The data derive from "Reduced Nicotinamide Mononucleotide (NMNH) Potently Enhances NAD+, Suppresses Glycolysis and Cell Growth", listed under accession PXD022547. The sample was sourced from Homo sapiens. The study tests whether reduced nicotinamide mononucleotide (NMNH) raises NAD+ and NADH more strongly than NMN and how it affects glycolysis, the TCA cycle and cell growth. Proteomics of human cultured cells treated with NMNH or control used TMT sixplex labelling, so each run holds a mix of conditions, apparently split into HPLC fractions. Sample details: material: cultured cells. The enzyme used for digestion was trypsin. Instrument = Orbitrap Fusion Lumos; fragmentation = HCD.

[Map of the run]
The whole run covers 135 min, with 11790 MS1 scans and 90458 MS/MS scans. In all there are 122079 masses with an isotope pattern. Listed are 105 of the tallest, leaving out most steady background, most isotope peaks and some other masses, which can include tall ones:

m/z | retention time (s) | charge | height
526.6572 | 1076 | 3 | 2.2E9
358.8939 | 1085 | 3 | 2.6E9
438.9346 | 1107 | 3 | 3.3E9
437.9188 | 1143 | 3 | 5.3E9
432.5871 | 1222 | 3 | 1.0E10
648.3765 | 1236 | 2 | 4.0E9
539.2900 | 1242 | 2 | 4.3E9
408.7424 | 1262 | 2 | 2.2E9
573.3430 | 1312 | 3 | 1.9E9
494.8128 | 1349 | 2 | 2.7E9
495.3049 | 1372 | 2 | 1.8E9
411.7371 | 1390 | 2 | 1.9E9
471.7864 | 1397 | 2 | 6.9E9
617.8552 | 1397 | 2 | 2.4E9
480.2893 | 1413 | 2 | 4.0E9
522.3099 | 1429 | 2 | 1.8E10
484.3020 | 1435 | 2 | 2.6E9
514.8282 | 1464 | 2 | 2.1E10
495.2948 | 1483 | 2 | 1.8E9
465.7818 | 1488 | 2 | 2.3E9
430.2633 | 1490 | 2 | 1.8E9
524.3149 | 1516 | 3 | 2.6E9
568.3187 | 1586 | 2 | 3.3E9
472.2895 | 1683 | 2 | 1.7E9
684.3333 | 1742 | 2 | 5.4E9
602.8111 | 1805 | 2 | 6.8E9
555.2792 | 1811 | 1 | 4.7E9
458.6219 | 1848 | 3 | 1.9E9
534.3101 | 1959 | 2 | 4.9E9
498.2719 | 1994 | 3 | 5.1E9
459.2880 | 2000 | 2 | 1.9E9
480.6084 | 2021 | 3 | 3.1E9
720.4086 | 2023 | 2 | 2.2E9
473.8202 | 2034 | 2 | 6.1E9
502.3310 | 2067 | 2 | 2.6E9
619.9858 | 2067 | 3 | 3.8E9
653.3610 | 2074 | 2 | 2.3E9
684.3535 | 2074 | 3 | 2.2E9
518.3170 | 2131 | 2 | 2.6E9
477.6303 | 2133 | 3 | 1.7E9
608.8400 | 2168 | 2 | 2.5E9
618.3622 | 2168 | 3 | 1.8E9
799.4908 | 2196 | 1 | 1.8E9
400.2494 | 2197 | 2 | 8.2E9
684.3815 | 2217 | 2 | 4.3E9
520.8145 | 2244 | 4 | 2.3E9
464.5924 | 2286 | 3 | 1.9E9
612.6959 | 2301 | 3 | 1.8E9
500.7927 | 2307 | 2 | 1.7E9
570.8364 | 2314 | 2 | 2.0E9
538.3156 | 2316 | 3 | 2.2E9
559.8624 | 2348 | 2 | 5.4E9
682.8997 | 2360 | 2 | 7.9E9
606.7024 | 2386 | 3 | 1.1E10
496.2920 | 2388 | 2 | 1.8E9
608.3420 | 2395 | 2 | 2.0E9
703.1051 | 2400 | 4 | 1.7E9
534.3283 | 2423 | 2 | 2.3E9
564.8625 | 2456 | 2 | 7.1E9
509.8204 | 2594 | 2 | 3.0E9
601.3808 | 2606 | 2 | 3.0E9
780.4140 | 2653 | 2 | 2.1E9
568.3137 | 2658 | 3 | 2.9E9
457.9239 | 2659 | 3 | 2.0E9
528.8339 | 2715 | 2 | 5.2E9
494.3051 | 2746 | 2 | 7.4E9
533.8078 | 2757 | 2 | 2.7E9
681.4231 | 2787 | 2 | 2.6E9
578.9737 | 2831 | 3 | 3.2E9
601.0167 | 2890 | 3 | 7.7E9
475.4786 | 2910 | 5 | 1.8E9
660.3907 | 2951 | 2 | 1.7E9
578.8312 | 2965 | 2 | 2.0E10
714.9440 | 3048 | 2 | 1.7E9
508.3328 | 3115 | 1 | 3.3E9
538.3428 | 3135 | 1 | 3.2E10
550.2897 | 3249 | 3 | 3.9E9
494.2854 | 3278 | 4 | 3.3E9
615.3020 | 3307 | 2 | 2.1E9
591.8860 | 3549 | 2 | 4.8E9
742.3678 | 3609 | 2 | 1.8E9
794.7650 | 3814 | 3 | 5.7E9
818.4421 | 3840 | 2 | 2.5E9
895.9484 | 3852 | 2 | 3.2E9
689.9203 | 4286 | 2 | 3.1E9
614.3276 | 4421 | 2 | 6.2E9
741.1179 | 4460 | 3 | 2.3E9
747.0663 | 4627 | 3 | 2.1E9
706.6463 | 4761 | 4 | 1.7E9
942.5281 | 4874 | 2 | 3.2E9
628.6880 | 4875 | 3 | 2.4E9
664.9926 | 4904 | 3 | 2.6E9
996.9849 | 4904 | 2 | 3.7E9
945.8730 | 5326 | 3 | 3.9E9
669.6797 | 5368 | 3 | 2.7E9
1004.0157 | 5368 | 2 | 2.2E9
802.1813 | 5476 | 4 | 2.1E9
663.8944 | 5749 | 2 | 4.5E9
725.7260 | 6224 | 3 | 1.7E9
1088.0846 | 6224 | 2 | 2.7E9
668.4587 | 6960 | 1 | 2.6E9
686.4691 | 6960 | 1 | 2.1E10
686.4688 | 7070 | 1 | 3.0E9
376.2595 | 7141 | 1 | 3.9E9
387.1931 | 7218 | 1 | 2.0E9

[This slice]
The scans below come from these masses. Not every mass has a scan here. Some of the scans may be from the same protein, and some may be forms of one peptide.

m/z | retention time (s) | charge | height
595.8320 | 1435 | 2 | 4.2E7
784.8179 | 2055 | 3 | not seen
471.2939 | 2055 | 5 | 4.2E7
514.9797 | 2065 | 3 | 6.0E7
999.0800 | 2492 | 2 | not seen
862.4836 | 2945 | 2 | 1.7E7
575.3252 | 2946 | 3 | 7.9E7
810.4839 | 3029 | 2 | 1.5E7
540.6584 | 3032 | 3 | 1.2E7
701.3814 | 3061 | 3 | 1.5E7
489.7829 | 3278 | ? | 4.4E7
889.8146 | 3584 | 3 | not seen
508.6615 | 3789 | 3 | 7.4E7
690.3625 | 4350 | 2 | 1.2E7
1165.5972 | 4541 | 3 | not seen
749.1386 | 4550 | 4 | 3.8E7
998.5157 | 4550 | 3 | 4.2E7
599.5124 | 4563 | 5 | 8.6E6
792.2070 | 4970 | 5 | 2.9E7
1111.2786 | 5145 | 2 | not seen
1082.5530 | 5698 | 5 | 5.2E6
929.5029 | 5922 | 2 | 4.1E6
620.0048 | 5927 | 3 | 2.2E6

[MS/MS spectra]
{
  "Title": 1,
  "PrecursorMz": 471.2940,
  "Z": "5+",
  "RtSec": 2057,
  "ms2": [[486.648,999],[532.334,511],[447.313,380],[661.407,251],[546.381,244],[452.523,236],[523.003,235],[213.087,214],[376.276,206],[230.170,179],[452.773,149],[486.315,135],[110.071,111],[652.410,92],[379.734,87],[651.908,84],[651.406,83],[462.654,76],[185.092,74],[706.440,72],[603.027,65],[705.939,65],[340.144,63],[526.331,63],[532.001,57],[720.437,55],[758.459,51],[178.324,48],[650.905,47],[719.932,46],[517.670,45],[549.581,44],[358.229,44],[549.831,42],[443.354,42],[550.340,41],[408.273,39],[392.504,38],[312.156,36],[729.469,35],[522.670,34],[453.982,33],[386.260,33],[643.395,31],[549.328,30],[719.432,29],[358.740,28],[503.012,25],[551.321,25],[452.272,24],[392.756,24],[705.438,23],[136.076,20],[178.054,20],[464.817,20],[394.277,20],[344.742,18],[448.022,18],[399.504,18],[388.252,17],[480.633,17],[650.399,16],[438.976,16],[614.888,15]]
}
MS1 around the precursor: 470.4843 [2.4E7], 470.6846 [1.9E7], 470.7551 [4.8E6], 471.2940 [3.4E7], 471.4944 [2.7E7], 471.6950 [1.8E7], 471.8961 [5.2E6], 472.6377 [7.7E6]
Matches: {"[TMT6plex]-EK[TMT6plex]VLGK[TMT6plex]DHPDVAK[TMT6plex]": "99%"}
Assignments:
110.071,imm H
185.092,int PD-CO
213.087,int PD
230.170,whole tag
312.156,int PDV
358.740,b2^2
376.276,y1
379.734,y5^2
408.273,b3^2
447.313,y2
464.817,b4^2
486.648,b7^3
532.334,b8^3
546.381,y3
603.027,b10^3
643.395,y4-H2O
661.407,y4
729.469,b7^2
758.459,y5

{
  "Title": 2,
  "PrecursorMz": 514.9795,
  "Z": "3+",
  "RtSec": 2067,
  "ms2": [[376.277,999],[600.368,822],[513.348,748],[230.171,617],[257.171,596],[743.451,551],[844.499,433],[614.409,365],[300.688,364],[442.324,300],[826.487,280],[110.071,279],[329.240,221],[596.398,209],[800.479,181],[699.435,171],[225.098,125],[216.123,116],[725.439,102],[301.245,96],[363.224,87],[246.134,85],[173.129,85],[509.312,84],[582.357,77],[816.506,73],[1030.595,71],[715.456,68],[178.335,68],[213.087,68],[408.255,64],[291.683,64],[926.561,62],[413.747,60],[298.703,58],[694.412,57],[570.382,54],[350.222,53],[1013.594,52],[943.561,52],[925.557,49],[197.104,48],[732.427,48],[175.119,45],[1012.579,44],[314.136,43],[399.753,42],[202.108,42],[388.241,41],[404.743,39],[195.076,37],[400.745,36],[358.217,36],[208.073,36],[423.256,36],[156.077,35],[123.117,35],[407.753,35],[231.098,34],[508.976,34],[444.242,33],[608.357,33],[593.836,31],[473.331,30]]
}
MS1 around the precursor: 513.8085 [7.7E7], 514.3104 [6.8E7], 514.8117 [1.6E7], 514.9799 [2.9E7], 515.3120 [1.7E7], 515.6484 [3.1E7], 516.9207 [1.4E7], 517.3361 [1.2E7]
Matches: {"[TMT6plex]-VLATETVSHK[TMT6plex]": "99%"}
Assignments:
110.071,imm H
197.104,int SH-CO
213.087,int TE-H2O
225.098,int SH
230.171,whole tag
231.098,int TE
257.171,y2^2
291.683,y3-H2O^2
300.688,y3^2
301.245,a1
329.240,b1
350.222,y4^2
376.277,y1
400.745,y5^2
442.324,b2
508.976,p-H2O^3
582.357,y3-H2O
596.398,b4-H2O
600.368,y3
614.409,b4
699.435,y4
715.456,a5
725.439,b5-H2O
743.451,b5
800.479,y5
816.506,a6
826.487,b6-H2O
844.499,b6
925.557,b7-H2O
943.561,b7
1030.595,b8

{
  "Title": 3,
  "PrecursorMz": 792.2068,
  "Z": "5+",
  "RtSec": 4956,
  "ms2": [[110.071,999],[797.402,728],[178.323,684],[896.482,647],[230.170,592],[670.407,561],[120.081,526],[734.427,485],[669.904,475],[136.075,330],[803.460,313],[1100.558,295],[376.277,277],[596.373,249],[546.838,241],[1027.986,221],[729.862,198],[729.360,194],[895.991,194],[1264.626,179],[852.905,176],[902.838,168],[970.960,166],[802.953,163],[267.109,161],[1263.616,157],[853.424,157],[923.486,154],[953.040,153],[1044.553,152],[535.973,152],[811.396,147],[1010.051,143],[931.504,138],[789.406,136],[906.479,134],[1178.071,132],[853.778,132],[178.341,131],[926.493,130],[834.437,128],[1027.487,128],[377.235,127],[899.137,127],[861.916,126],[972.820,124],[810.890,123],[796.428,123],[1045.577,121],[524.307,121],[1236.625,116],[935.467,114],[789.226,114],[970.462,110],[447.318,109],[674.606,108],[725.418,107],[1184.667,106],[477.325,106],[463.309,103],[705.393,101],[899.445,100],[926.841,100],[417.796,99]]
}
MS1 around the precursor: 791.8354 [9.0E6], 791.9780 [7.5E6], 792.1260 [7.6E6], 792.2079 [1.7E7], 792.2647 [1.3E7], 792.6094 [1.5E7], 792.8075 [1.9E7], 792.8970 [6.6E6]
Matches: {"[TMT6plex]-FFTGDVFGYHGYTFANLGEHEFVEEK[TMT6plex]TK[TMT6plex]": "99%"}
Assignments:
110.071,imm H
120.081,imm F
136.075,imm Y
230.170,whole tag
267.109,int EH
376.277,y1
377.235,b1
417.796,y3^2
477.325,y2
524.307,b2
546.838,y5^2
596.373,y6^2
669.904,y7^2
670.407,y7^2 M+1
725.418,y8-H2O^2
729.360,b11^2
729.862,b11^2 M+1
734.427,y8^2
797.402,b5
802.953,y9^2
803.460,y9^2 M+1
810.890,b12^2
811.396,b12^2 M+1
895.991,y11^2
896.482,b6
970.462,b15^2
970.960,b15^2 M+1
1027.487,b16^2
1027.986,b16^2 M+1
1100.558,b8
1263.616,b9
1264.626,b9 M+1

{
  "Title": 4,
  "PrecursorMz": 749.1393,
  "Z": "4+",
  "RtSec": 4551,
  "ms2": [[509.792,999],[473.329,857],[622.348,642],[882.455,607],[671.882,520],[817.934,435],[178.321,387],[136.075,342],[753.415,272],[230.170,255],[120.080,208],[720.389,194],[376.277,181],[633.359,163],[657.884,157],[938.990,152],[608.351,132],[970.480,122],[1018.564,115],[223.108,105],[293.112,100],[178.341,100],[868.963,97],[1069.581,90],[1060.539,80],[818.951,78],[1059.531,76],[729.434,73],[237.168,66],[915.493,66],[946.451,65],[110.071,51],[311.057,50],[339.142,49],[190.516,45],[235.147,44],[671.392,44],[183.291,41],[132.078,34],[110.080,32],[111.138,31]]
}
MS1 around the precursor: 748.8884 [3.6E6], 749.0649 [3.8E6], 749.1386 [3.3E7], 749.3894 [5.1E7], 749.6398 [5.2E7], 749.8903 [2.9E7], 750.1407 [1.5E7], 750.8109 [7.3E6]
Matches: {"[TMT6plex]-MQK[TMT6plex]GDPQVYEELFSYSC[Carbamidomethyl]PK[TMT6plex]": "99%"}
Assignments:
120.080,imm F
136.075,imm Y
230.170,whole tag
237.168,y2^2
293.112,int YE
376.277,y1
473.329,y2
509.792,b5^2
622.348,b7^2
633.359,y3
671.882,b8^2
720.389,y4
753.415,b9^2
817.934,b10^2
882.455,b11^2
938.990,b12^2
970.480,y6
1018.564,b5

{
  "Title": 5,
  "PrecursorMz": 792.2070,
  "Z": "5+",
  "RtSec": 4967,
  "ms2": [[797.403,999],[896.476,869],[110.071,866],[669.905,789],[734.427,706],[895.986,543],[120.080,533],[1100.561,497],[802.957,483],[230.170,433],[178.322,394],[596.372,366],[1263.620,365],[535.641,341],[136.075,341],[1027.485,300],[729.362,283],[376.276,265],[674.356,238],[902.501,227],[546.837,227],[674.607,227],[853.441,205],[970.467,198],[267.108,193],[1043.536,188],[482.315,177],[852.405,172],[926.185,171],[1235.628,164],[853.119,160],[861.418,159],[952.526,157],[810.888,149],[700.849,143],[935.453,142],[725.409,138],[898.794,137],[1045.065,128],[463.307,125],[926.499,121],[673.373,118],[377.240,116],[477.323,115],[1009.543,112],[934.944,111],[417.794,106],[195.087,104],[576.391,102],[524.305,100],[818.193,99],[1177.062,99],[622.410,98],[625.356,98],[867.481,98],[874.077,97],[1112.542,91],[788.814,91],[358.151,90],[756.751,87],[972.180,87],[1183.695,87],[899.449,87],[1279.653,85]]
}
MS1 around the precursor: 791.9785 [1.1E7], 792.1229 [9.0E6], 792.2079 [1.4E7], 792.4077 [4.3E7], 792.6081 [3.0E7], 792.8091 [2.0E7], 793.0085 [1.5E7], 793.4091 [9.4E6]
Same precursor as scan 3 and at about the same time. The peaks in common include that scan's y2, y3^2, y5^2, y6^2, y7^2, y8^2, y9^2 and y11^2.
Matches: {"[TMT6plex]-FFTGDVFGYHGYTFANLGEHEFVEEK[TMT6plex]TK[TMT6plex]": "99%"}
Assignments:
110.071,imm H
120.080,imm F
136.075,imm Y
195.087,int HG
230.170,whole tag
267.108,int EH
358.151,int GYH
376.276,y1
377.240,b1
417.794,y3^2
477.323,y2
482.315,y4^2
524.305,b2
535.641,y9^3
546.837,y5^2
596.372,y6^2
625.356,b3
669.905,y7^2
673.373,y13^3
700.849,b10^2
729.362,b11^2
734.427,y8^2
788.814,p-NH3^5
797.403,b5
802.957,y9^2
810.888,b12^2
852.405,b13-H2O^2
853.119,y18^3
861.418,b13^2
867.481,y10^2
895.986,y11^2
896.476,b6
898.794,y19^3
934.944,b14^2
935.453,b14^2 M+1
952.526,y12^2
970.467,b15^2
1009.543,y13^2
1027.485,b16^2
1043.536,b7
1045.065,y14^2
1100.561,b8
1112.542,b18^2
1177.062,b19^2
1235.628,a9
1263.620,b9

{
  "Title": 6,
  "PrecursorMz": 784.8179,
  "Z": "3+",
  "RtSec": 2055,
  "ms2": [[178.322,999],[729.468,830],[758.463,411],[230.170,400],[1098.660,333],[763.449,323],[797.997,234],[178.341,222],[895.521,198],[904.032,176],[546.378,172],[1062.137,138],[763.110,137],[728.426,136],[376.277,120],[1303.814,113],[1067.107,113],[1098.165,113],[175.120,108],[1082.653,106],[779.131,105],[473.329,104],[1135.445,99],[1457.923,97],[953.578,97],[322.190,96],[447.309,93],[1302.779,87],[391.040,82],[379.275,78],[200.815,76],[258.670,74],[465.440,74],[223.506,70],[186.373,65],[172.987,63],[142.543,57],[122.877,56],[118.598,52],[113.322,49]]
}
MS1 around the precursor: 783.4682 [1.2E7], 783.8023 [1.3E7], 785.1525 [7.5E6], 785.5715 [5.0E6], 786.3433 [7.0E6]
Same neutral mass as scan 1, at another charge and at about the same time. Shared peaks include that scan's b7^2, y1, y2, y3 and y5.
Matches: {"[TMT6plex]-EK[TMT6plex]VLGK[TMT6plex]DHPDVAK[TMT6plex]": "90%"}
Assignments:
230.170,whole tag
376.277,y1
447.309,y2
546.378,y3
729.468,b7^2
758.463,y5
779.131,p-NH3^3
797.997,b8^2
895.521,y6
904.032,b10^2
953.578,b11^2
1457.923,b7

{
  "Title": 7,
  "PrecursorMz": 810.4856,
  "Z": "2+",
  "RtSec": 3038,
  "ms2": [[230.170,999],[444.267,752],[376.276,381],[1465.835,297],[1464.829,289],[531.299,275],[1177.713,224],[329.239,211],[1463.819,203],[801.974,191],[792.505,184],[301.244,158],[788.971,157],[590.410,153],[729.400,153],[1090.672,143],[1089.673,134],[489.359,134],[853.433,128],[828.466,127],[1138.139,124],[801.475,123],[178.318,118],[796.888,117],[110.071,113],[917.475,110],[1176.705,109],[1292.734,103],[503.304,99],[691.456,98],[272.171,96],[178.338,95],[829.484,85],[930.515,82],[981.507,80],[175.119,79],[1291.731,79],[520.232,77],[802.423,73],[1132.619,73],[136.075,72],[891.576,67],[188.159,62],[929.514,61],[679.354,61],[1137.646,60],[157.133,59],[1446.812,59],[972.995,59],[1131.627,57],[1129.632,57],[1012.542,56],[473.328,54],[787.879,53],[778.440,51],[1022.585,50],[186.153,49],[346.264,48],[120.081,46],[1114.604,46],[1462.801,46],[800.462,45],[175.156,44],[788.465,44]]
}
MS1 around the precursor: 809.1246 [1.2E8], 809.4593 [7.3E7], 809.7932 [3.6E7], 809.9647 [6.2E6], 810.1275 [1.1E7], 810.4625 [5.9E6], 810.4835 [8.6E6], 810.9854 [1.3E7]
Matches: {"[TMT6plex]-VDSPTVTTTLK[TMT6plex]": "99%"}
Assignments:
230.170,whole tag
301.244,a1
329.239,b1
376.276,y1
444.267,b2
489.359,y2
503.304,a3
531.299,b3
590.410,y3
691.456,y4
729.400,b5
792.505,y5
801.475,p-H2O^2
801.974,p-NH3^2
828.466,b6
891.576,y6
929.514,b7
1089.673,y8
1090.672,y8 M+1
1176.705,y9
1291.731,y10
1292.734,y10 M+1

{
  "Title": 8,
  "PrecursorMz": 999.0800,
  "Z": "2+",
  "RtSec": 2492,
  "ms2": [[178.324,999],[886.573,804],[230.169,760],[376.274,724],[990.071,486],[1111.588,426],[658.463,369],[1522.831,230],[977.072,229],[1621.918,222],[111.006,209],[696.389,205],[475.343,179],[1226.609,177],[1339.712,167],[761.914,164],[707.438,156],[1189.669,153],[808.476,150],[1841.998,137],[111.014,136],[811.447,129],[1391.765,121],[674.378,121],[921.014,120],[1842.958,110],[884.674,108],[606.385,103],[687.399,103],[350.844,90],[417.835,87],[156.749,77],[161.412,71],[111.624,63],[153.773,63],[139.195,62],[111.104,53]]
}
Matches: {"[TMT6plex]-AK[TMT6plex]LDSSETTMVK[TMT6plex]": "99%"}
Assignments:
230.169,whole tag
376.274,y1
475.343,y2
606.385,y3
658.463,b2
687.399,b9-H2O^2
696.389,b9^2
707.438,y4
761.914,b10^2
808.476,y5
811.447,b11^2
886.573,b4
990.071,p-H2O^2
1111.588,y8
1189.669,b7
1226.609,y9
1339.712,y10
1391.765,b9
1522.831,b10

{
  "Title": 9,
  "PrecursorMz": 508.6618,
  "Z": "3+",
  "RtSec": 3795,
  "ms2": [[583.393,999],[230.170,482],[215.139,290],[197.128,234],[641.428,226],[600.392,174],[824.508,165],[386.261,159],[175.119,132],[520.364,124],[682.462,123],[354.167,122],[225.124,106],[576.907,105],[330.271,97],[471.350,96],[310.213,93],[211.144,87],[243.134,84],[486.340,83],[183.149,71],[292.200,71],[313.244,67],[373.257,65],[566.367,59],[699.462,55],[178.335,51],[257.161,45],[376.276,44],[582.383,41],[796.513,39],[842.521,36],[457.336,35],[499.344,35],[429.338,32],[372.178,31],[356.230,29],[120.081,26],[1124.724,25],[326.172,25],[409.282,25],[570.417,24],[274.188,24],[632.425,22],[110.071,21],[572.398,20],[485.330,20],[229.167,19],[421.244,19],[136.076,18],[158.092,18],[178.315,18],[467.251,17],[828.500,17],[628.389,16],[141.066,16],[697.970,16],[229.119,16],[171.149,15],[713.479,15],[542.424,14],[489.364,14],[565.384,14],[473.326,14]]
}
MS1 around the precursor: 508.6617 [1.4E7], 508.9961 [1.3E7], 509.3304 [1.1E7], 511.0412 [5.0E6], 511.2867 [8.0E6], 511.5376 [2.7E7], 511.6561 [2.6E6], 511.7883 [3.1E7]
Matches: {"ELELK[TMT6plex]VPLVVR": "99%"}
Assignments:
158.092,y1-NH3
175.119,y1
183.149,int PL-CO
197.128,int VP
211.144,int PL
215.139,a2
225.124,b2-H2O
230.170,whole tag
243.134,b2
257.161,y2-NH3
274.188,y2
292.200,y5^2
310.213,int VPL
354.167,b3-H2O
356.230,y3-NH3
372.178,b3
373.257,y3
409.282,int VPLV
429.338,int K[TMT6plex]V-CO
457.336,int K[TMT6plex]V
467.251,b4-H2O
471.350,int LK[TMT6plex]
486.340,y4
520.364,y7^2
566.367,y5-NH3
570.417,int LK[TMT6plex]V
576.907,y8^2
582.383,int ELK[TMT6plex]-H2O
583.393,y5
600.392,int ELK[TMT6plex]
632.425,y9-H2O^2
641.428,y9^2
682.462,y6
697.970,y10^2
699.462,int ELK[TMT6plex]V
713.479,int LELK[TMT6plex]
824.508,b5-H2O
842.521,b5

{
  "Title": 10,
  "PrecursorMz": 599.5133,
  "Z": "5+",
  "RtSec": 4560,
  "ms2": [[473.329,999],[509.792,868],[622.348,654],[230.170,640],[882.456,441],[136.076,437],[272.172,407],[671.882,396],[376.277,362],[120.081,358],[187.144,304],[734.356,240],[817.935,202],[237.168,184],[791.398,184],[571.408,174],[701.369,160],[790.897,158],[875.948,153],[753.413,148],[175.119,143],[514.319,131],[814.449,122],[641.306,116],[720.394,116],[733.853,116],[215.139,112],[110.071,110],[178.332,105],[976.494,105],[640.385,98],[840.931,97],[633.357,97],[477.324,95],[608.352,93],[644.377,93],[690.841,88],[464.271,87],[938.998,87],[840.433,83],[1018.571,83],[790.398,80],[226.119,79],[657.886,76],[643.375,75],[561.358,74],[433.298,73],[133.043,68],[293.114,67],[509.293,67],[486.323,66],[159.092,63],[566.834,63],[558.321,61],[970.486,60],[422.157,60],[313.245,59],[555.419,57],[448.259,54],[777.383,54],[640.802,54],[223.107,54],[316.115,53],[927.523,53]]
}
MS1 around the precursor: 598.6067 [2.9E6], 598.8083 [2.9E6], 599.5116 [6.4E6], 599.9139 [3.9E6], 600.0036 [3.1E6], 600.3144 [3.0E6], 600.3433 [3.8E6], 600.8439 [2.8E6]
The same neutral mass as scan 4, at another charge and at about the same time. Recurring here: that scan's b11^2, b12^2, y1, y2, y2^2, y3, y4 and y6.
Matches: {"[TMT6plex]-MQK[TMT6plex]GDPQVYEELFSYSC[Carbamidomethyl]PK[TMT6plex]": "99%"}
Assignments:
120.081,imm F
133.043,imm C(cam)
136.076,imm Y
226.119,int PQ
230.170,whole tag
237.168,y2^2
293.114,int YE
376.277,y1
422.157,int YEE
473.329,y2
486.323,int QK[TMT6plex]
509.792,b5^2
558.321,b6^2
622.348,b7^2
633.357,y3
671.882,b8^2
720.394,y4
753.413,b9^2
817.935,b10^2
882.456,b11^2
938.998,b12^2
970.486,y6
1018.571,b5

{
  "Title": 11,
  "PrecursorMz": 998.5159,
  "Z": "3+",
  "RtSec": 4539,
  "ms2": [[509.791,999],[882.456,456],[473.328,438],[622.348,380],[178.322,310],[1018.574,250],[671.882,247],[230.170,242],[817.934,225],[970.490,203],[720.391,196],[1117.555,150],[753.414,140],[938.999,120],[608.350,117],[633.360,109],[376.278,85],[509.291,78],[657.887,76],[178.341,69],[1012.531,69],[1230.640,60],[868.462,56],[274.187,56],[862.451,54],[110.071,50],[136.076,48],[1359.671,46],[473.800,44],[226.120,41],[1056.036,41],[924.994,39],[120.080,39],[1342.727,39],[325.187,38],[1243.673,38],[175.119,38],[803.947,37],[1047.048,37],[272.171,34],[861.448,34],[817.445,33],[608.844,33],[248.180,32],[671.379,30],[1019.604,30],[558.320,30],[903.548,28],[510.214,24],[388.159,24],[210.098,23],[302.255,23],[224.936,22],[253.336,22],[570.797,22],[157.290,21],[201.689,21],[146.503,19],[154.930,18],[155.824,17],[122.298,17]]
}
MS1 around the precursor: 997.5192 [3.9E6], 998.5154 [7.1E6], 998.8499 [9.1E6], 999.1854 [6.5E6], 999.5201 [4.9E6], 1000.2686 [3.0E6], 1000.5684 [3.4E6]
Same neutral mass as scan 4, at another charge and at about the same time. The peaks in common include that scan's b10^2, b11^2, b12^2, y1, y2, y3, y4 and y6.
Matches: {"[TMT6plex]-MQK[TMT6plex]GDPQVYEELFSYSC[Carbamidomethyl]PK[TMT6plex]": "99%"}
Assignments:
120.080,imm F
136.076,imm Y
226.120,int PQ
230.170,whole tag
325.187,int PQV
376.278,y1
473.328,y2
509.791,b5^2
558.320,b6^2
622.348,b7^2
633.360,y3
671.882,b8^2
720.391,y4
753.414,b9^2
817.934,b10^2
882.456,b11^2
903.548,b4
938.999,b12^2
970.490,y6
1012.531,b13^2
1018.574,b5
1047.048,b14-H2O^2
1117.555,y7
1230.640,y8
1359.671,y9

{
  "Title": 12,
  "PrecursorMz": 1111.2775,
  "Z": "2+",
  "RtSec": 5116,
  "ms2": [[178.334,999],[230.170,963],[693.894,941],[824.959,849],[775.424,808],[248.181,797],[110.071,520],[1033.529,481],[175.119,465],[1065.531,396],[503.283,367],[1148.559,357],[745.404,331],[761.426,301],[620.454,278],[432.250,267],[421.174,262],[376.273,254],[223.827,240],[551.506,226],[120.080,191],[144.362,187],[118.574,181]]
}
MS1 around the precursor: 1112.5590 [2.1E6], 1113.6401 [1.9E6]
Matches: no reliable match

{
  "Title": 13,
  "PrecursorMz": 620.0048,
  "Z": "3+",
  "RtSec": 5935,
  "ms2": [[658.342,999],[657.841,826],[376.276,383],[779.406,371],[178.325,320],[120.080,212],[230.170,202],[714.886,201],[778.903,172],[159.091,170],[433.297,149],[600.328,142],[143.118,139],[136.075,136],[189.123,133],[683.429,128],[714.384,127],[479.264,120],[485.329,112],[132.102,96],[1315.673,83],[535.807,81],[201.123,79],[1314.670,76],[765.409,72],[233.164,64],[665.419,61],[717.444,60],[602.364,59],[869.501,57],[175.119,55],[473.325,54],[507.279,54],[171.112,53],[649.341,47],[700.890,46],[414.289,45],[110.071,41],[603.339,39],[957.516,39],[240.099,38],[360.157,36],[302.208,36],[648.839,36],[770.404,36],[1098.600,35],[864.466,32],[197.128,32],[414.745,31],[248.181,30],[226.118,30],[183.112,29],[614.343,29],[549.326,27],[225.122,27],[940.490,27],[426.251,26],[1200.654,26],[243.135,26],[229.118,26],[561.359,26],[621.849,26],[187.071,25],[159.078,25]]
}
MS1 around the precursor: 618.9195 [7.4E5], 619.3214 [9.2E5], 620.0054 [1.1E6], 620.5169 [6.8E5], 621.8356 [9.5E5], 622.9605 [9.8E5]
Matches: {"[TMT6plex]-RALEEELEDLELGL": "99%"}
Assignments:
132.102,y1
171.112,y2-H2O
189.123,y2
230.170,whole tag
302.208,y3
414.745,b5^2
479.264,b6^2
535.807,b7^2
600.328,b8^2
648.839,b9-H2O^2
649.341,b9-H2O^2 M+1
657.841,b9^2
658.342,b9^2 M+1
714.384,b10^2
714.886,b10^2 M+1
770.404,y7-H2O
778.903,b11^2
940.490,b6-NH3
957.516,b6
1314.670,b9
1315.673,b9 M+1

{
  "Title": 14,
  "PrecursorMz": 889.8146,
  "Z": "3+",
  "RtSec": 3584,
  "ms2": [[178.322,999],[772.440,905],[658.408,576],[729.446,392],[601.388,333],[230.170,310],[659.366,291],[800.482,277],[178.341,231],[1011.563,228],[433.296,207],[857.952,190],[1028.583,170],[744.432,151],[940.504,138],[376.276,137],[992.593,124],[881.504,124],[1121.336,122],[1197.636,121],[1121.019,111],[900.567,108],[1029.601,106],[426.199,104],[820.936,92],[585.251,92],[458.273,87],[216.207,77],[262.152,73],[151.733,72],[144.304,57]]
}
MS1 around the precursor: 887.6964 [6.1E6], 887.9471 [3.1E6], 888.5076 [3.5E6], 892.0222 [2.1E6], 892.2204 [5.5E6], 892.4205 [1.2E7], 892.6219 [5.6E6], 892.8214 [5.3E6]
Matches: {"[TMT6plex]-VENSIPAAGETQNVEVAAGPAGK[TMT6plex]": "99%"}
Assignments:
230.170,whole tag
376.276,y1
426.199,int PAAGE
433.296,y2
601.388,y4
658.408,y5
659.366,b4
729.446,y6
772.440,b5
800.482,y7
1011.563,b8
1028.583,y9
1197.636,b10

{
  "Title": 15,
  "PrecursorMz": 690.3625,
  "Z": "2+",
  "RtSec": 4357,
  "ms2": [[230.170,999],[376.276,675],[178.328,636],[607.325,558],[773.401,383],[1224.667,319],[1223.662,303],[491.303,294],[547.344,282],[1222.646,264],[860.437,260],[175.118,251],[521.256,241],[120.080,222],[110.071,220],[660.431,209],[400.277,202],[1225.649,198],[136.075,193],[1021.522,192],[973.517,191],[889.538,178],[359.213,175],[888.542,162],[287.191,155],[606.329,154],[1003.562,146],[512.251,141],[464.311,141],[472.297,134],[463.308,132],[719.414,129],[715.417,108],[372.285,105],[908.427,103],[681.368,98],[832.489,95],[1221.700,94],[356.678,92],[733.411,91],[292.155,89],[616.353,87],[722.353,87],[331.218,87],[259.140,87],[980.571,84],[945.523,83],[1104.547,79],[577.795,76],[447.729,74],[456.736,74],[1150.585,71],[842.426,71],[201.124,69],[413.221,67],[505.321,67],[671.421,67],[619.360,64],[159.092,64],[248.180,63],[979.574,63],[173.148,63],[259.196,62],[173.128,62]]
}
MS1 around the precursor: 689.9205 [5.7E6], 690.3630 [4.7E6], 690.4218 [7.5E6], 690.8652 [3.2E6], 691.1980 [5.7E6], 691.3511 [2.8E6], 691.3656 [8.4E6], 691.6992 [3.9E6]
Matches: {"[TMT6plex]-ELWDSIMTR": "99%"}
Assignments:
159.092,imm W
175.118,y1
230.170,whole tag
259.140,y2-NH3
331.218,a1
359.213,b1
472.297,b2
607.325,y5
681.368,p-H2O^2
722.353,y6
773.401,b4
842.426,b5-H2O
860.437,b5
908.427,y7
945.523,a6
973.517,b6
1021.522,y8
1104.547,b7
Probable co-eluting peptide: [TMT6plex]-GLFIIDDK[TMT6plex], 2+, precursor 689.92. Ions: y1 376.276, b2 400.277, y2 491.303, b3 547.344, y3 606.329, b4 660.431, y4 719.414, b6 888.542, b7 1003.562

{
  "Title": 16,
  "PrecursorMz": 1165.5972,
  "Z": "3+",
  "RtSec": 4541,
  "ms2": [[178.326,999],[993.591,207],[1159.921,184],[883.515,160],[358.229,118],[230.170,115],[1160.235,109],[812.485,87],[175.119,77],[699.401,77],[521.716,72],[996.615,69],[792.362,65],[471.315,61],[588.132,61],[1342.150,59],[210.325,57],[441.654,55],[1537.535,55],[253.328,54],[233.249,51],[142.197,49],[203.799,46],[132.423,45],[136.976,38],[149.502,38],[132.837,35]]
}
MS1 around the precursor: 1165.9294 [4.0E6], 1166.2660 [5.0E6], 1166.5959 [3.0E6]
Matches: {"[TMT6plex]-QLNNLALLC[Carbamidomethyl]QNQGK[TMT6plex]YEEVEYYYQR": "90%"}
Assignments:
175.119,y1
230.170,whole tag
358.229,b1
471.315,b2
699.401,b4
792.362,y5
812.485,b5
883.515,b6
996.615,b7
1159.921,p-NH3^3
1342.150,y19^2

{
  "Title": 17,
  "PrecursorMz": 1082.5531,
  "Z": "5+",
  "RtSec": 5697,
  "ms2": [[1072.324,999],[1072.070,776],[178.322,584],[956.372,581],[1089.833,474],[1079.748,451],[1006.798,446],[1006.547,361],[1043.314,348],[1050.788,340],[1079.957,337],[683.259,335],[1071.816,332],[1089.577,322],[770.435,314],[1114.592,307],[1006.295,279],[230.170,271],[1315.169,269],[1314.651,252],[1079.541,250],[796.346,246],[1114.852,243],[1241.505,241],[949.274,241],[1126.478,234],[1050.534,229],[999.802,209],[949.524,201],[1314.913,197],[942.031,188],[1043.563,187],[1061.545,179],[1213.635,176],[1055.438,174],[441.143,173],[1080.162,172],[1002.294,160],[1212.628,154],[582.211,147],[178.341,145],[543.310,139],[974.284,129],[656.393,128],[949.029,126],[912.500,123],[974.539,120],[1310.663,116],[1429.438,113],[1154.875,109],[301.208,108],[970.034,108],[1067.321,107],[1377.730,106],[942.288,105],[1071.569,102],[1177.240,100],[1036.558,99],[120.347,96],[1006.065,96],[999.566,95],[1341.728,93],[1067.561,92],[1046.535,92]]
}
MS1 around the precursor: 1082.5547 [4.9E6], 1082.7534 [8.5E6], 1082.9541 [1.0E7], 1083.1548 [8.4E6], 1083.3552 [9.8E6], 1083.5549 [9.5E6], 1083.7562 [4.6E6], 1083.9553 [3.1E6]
Matches: {"[TMT6plex]-AQNLNPMVDVK[TMT6plex]VDTEDIEK[TMT6plex]K[TMT6plex]PESFFTQFDAVC[Carbamidomethyl]LTC[Carbamidomethyl]C[Carbamidomethyl]SR": "90%"}
Assignments:
230.170,whole tag
301.208,b1
543.310,b3
582.211,y4
656.393,b4
683.259,y5
770.435,b5
796.346,y6
942.031,b13^2
956.372,y7
1055.438,y8
1114.592,b16^2
1126.478,y9
1212.628,b9
1213.635,b9 M+1
1241.505,y10

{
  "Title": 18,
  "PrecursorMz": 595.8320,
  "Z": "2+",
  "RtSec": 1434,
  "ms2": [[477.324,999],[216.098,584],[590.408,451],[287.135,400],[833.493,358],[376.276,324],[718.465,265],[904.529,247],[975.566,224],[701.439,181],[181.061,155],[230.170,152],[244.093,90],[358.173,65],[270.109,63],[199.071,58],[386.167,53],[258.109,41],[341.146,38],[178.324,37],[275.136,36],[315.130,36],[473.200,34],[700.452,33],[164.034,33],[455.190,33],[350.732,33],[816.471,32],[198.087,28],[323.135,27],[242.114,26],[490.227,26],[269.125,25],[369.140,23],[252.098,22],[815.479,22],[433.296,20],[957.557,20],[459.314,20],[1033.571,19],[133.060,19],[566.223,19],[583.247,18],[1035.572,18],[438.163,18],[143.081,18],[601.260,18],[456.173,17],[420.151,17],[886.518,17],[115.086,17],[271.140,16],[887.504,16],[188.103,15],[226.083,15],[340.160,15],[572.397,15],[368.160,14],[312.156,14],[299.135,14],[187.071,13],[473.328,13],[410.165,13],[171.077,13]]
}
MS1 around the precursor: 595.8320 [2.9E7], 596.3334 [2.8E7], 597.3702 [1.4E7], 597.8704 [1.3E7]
Matches: {"SQAADQITK[TMT6plex]": "99%"}
Assignments:
115.086,int AA-CO
143.081,int AA
187.071,int AD
188.103,a2
198.087,b2-H2O
199.071,b2-NH3
216.098,b2
230.170,whole tag
244.093,int DQ
258.109,int AAD
269.125,b3-H2O
270.109,b3-NH3
271.140,int QAA
287.135,b3
315.130,int ADQ
340.160,b4-H2O
341.146,b4-NH3
350.732,y4-H2O^2
358.173,b4
376.276,y1
386.167,int QAAD
455.190,b5-H2O
456.173,b5-NH3
459.314,y2-H2O
473.200,b5
477.324,y2
572.397,y3-H2O
583.247,b6-H2O
590.408,y3
601.260,b6
700.452,y4-H2O
701.439,y4-NH3
718.465,y4
815.479,y5-H2O
816.471,y5-NH3
833.493,y5
886.518,y6-H2O
887.504,y6-NH3
904.529,y6
957.557,y7-H2O
975.566,y7

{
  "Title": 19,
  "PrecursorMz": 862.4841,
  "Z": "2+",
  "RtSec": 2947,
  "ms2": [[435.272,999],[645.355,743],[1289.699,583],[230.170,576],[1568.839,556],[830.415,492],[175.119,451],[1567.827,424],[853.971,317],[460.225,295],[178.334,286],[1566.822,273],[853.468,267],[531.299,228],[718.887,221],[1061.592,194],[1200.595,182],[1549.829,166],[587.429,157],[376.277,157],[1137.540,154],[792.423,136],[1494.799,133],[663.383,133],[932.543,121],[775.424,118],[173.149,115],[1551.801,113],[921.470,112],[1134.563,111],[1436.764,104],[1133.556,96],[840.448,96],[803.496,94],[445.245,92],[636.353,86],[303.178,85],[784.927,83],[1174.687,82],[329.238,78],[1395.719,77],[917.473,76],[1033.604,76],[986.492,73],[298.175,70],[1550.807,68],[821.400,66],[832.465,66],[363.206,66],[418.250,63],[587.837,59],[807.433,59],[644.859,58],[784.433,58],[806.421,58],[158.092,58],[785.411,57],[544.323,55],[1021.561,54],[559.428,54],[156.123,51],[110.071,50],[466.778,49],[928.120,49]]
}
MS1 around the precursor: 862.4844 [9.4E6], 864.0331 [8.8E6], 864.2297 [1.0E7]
Matches: {"[TMT6plex]-K[TMT6plex]SEEEIDFLR": "99%"}
Assignments:
158.092,y1-NH3
175.119,y1
230.170,whole tag
418.250,y3-NH3
435.272,y3
531.299,b5^2
559.428,a1
587.429,b1
587.837,b6^2
636.353,b7-H2O^2
645.355,b7^2
663.383,y5
718.887,b8^2
775.424,b9^2
792.423,y6
803.496,b3
853.468,p-H2O^2
853.971,p-NH3^2
921.470,y7
932.543,b4
1061.592,b5
1137.540,y9
1174.687,b6
1289.699,b7
1436.764,b8
1549.829,b9

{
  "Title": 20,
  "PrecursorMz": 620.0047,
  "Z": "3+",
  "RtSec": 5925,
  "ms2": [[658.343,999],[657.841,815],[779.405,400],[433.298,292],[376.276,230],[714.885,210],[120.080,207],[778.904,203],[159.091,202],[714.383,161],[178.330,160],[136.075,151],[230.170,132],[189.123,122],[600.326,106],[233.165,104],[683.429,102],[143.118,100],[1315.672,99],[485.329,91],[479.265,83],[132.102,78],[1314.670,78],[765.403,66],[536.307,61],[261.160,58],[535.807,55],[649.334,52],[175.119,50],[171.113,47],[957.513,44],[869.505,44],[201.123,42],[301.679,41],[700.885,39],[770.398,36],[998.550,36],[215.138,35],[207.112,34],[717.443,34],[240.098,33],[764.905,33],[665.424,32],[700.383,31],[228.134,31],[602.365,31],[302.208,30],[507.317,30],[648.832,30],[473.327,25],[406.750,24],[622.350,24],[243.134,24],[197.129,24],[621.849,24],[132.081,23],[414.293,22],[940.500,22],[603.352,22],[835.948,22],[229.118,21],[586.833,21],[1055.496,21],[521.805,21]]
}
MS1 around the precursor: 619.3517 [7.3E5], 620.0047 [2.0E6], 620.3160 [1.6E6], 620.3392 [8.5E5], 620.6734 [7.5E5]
The same precursor as scan 13 and at about the same time. Recurring here: scan 13's b8^2, b9, b9^2, b10^2, b11^2, y1, y2 and y3.
Matches: {"[TMT6plex]-RALEEELEDLELGL": "99%"}
Assignments:
132.102,y1
171.113,y2-H2O
189.123,y2
230.170,whole tag
302.208,y3
479.265,b6^2
535.807,b7^2
536.307,b7^2 M+1
600.326,b8^2
648.832,b9-H2O^2
649.334,b9-NH3^2
657.841,b9^2
658.343,b9^2 M+1
714.383,b10^2
714.885,b10^2 M+1
770.398,y7-H2O
778.904,b11^2
940.500,b6-NH3
957.513,b6
1314.670,b9
1315.672,b9 M+1

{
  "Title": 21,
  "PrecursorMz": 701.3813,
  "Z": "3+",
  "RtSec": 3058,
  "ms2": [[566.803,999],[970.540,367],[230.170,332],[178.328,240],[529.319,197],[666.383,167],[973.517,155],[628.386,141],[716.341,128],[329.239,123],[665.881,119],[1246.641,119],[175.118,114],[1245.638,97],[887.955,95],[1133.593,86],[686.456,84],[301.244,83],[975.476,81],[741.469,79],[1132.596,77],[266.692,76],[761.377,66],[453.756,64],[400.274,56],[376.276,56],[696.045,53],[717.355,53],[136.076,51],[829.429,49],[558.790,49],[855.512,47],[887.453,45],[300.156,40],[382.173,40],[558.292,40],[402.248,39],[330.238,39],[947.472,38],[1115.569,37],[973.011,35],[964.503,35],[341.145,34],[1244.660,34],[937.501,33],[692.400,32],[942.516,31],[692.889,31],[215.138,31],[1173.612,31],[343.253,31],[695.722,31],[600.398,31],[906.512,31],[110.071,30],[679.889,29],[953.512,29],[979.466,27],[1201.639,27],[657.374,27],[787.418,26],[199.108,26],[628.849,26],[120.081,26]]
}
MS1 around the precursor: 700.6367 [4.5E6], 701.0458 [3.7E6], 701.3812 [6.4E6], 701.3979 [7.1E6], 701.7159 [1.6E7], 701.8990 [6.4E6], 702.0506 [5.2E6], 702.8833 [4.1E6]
Matches: {"[TMT6plex]-VAEVLNDPENMEK[TMT6plex]R": "99%"}
Assignments:
175.118,y1
230.170,whole tag
266.692,y2^2
300.156,int AEV
301.244,a1
329.239,b1
341.145,int PEN
400.274,b2
453.756,y5^2
529.319,b3
558.292,y7-NH3^2
558.790,y7-NH3^2 M+1
566.803,y7^2
628.386,b4
741.469,b5
787.418,y11^2
855.512,b6
887.453,y13^2
887.955,y13^2 M+1
906.512,y5
953.512,b7-NH3
964.503,b13^2
970.540,b7
1115.569,y7-NH3
1132.596,y7
1133.593,y7 M+1

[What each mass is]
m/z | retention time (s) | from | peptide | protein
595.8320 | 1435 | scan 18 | SQAADQITK[TMT6plex] | SUCLG2
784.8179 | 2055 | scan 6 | [TMT6plex]-EK[TMT6plex]VLGK[TMT6plex]DHPDVAK[TMT6plex] | KLC1
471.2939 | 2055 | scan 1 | [TMT6plex]-EK[TMT6plex]VLGK[TMT6plex]DHPDVAK[TMT6plex] | KLC1
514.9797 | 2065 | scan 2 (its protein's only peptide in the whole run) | [TMT6plex]-VLATETVSHK[TMT6plex] | RLIG1 (rests on one peptide)
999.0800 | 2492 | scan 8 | [TMT6plex]-AK[TMT6plex]LDSSETTMVK[TMT6plex] | SAE1
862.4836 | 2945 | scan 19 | [TMT6plex]-K[TMT6plex]SEEEIDFLR | EIF3L
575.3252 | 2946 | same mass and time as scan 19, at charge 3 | [TMT6plex]-K[TMT6plex]SEEEIDFLR | EIF3L
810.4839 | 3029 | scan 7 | [TMT6plex]-VDSPTVTTTLK[TMT6plex] | KLC1
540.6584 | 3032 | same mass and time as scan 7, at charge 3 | [TMT6plex]-VDSPTVTTTLK[TMT6plex] | KLC1
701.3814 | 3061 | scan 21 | [TMT6plex]-VAEVLNDPENMEK[TMT6plex]R | KLC1
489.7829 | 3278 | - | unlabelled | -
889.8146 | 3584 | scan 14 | [TMT6plex]-VENSIPAAGETQNVEVAAGPAGK[TMT6plex] | SART3
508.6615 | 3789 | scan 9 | ELELK[TMT6plex]VPLVVR | SUCLG2
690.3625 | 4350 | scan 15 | [TMT6plex]-ELWDSIMTR | SART3
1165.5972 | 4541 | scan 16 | [TMT6plex]-QLNNLALLC[Carbamidomethyl]QNQGK[TMT6plex]YEEVEYYYQR | KLC1
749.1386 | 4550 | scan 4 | [TMT6plex]-MQK[TMT6plex]GDPQVYEELFSYSC[Carbamidomethyl]PK[TMT6plex] | EIF3L
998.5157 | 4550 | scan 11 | [TMT6plex]-MQK[TMT6plex]GDPQVYEELFSYSC[Carbamidomethyl]PK[TMT6plex] | EIF3L
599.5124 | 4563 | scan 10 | [TMT6plex]-MQK[TMT6plex]GDPQVYEELFSYSC[Carbamidomethyl]PK[TMT6plex] | EIF3L
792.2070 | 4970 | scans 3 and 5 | [TMT6plex]-FFTGDVFGYHGYTFANLGEHEFVEEK[TMT6plex]TK[TMT6plex] | SAE1
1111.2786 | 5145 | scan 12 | unlabelled | -
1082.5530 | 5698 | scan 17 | [TMT6plex]-AQNLNPMVDVK[TMT6plex]VDTEDIEK[TMT6plex]K[TMT6plex]PESFFTQFDAVC[Carbamidomethyl]LTC[Carbamidomethyl]C[Carbamidomethyl]SR | SAE1
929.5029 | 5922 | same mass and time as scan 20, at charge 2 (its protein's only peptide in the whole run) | [TMT6plex]-RALEEELEDLELGL | PYM1 (rests on one peptide)
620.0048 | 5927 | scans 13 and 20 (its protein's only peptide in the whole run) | [TMT6plex]-RALEEELEDLELGL | PYM1 (rests on one peptide)

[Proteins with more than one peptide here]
- Scans 1, 6, 7, 16 and 21: 4 peptides of Kinesin light chain 1 (KLC1, Q07866). These scans cover residues 328-364, 458-468 and 506-519 of its 573 residues.
- Scans 3, 5, 8 and 17: 3 peptides of SUMO-activating enzyme subunit 1 (SAE1, Q9UBE0). These scans cover residues 99-136, 153-180 and 197-208 of its 346 residues.
- Scans 4, 10, 11 and 19: 2 peptides of Eukaryotic translation initiation factor 3 subunit L (EIF3L, Q9Y262). These scans cover residues 207-216 and 401-419 of its 564 residues.
- Scans 9 and 18: 2 peptides of Succinate--CoA ligase [GDP-forming] subunit beta, mitochondrial (SUCLG2, Q96I99). These scans cover residues 219-227 and 382-392 of its 432 residues.
- Scans 14 and 15: 2 peptides of Spliceosome associated factor 3, U4/U6 recycling protein (SART3, Q15020). These scans cover residues 494-502 and 647-669 of its 963 residues.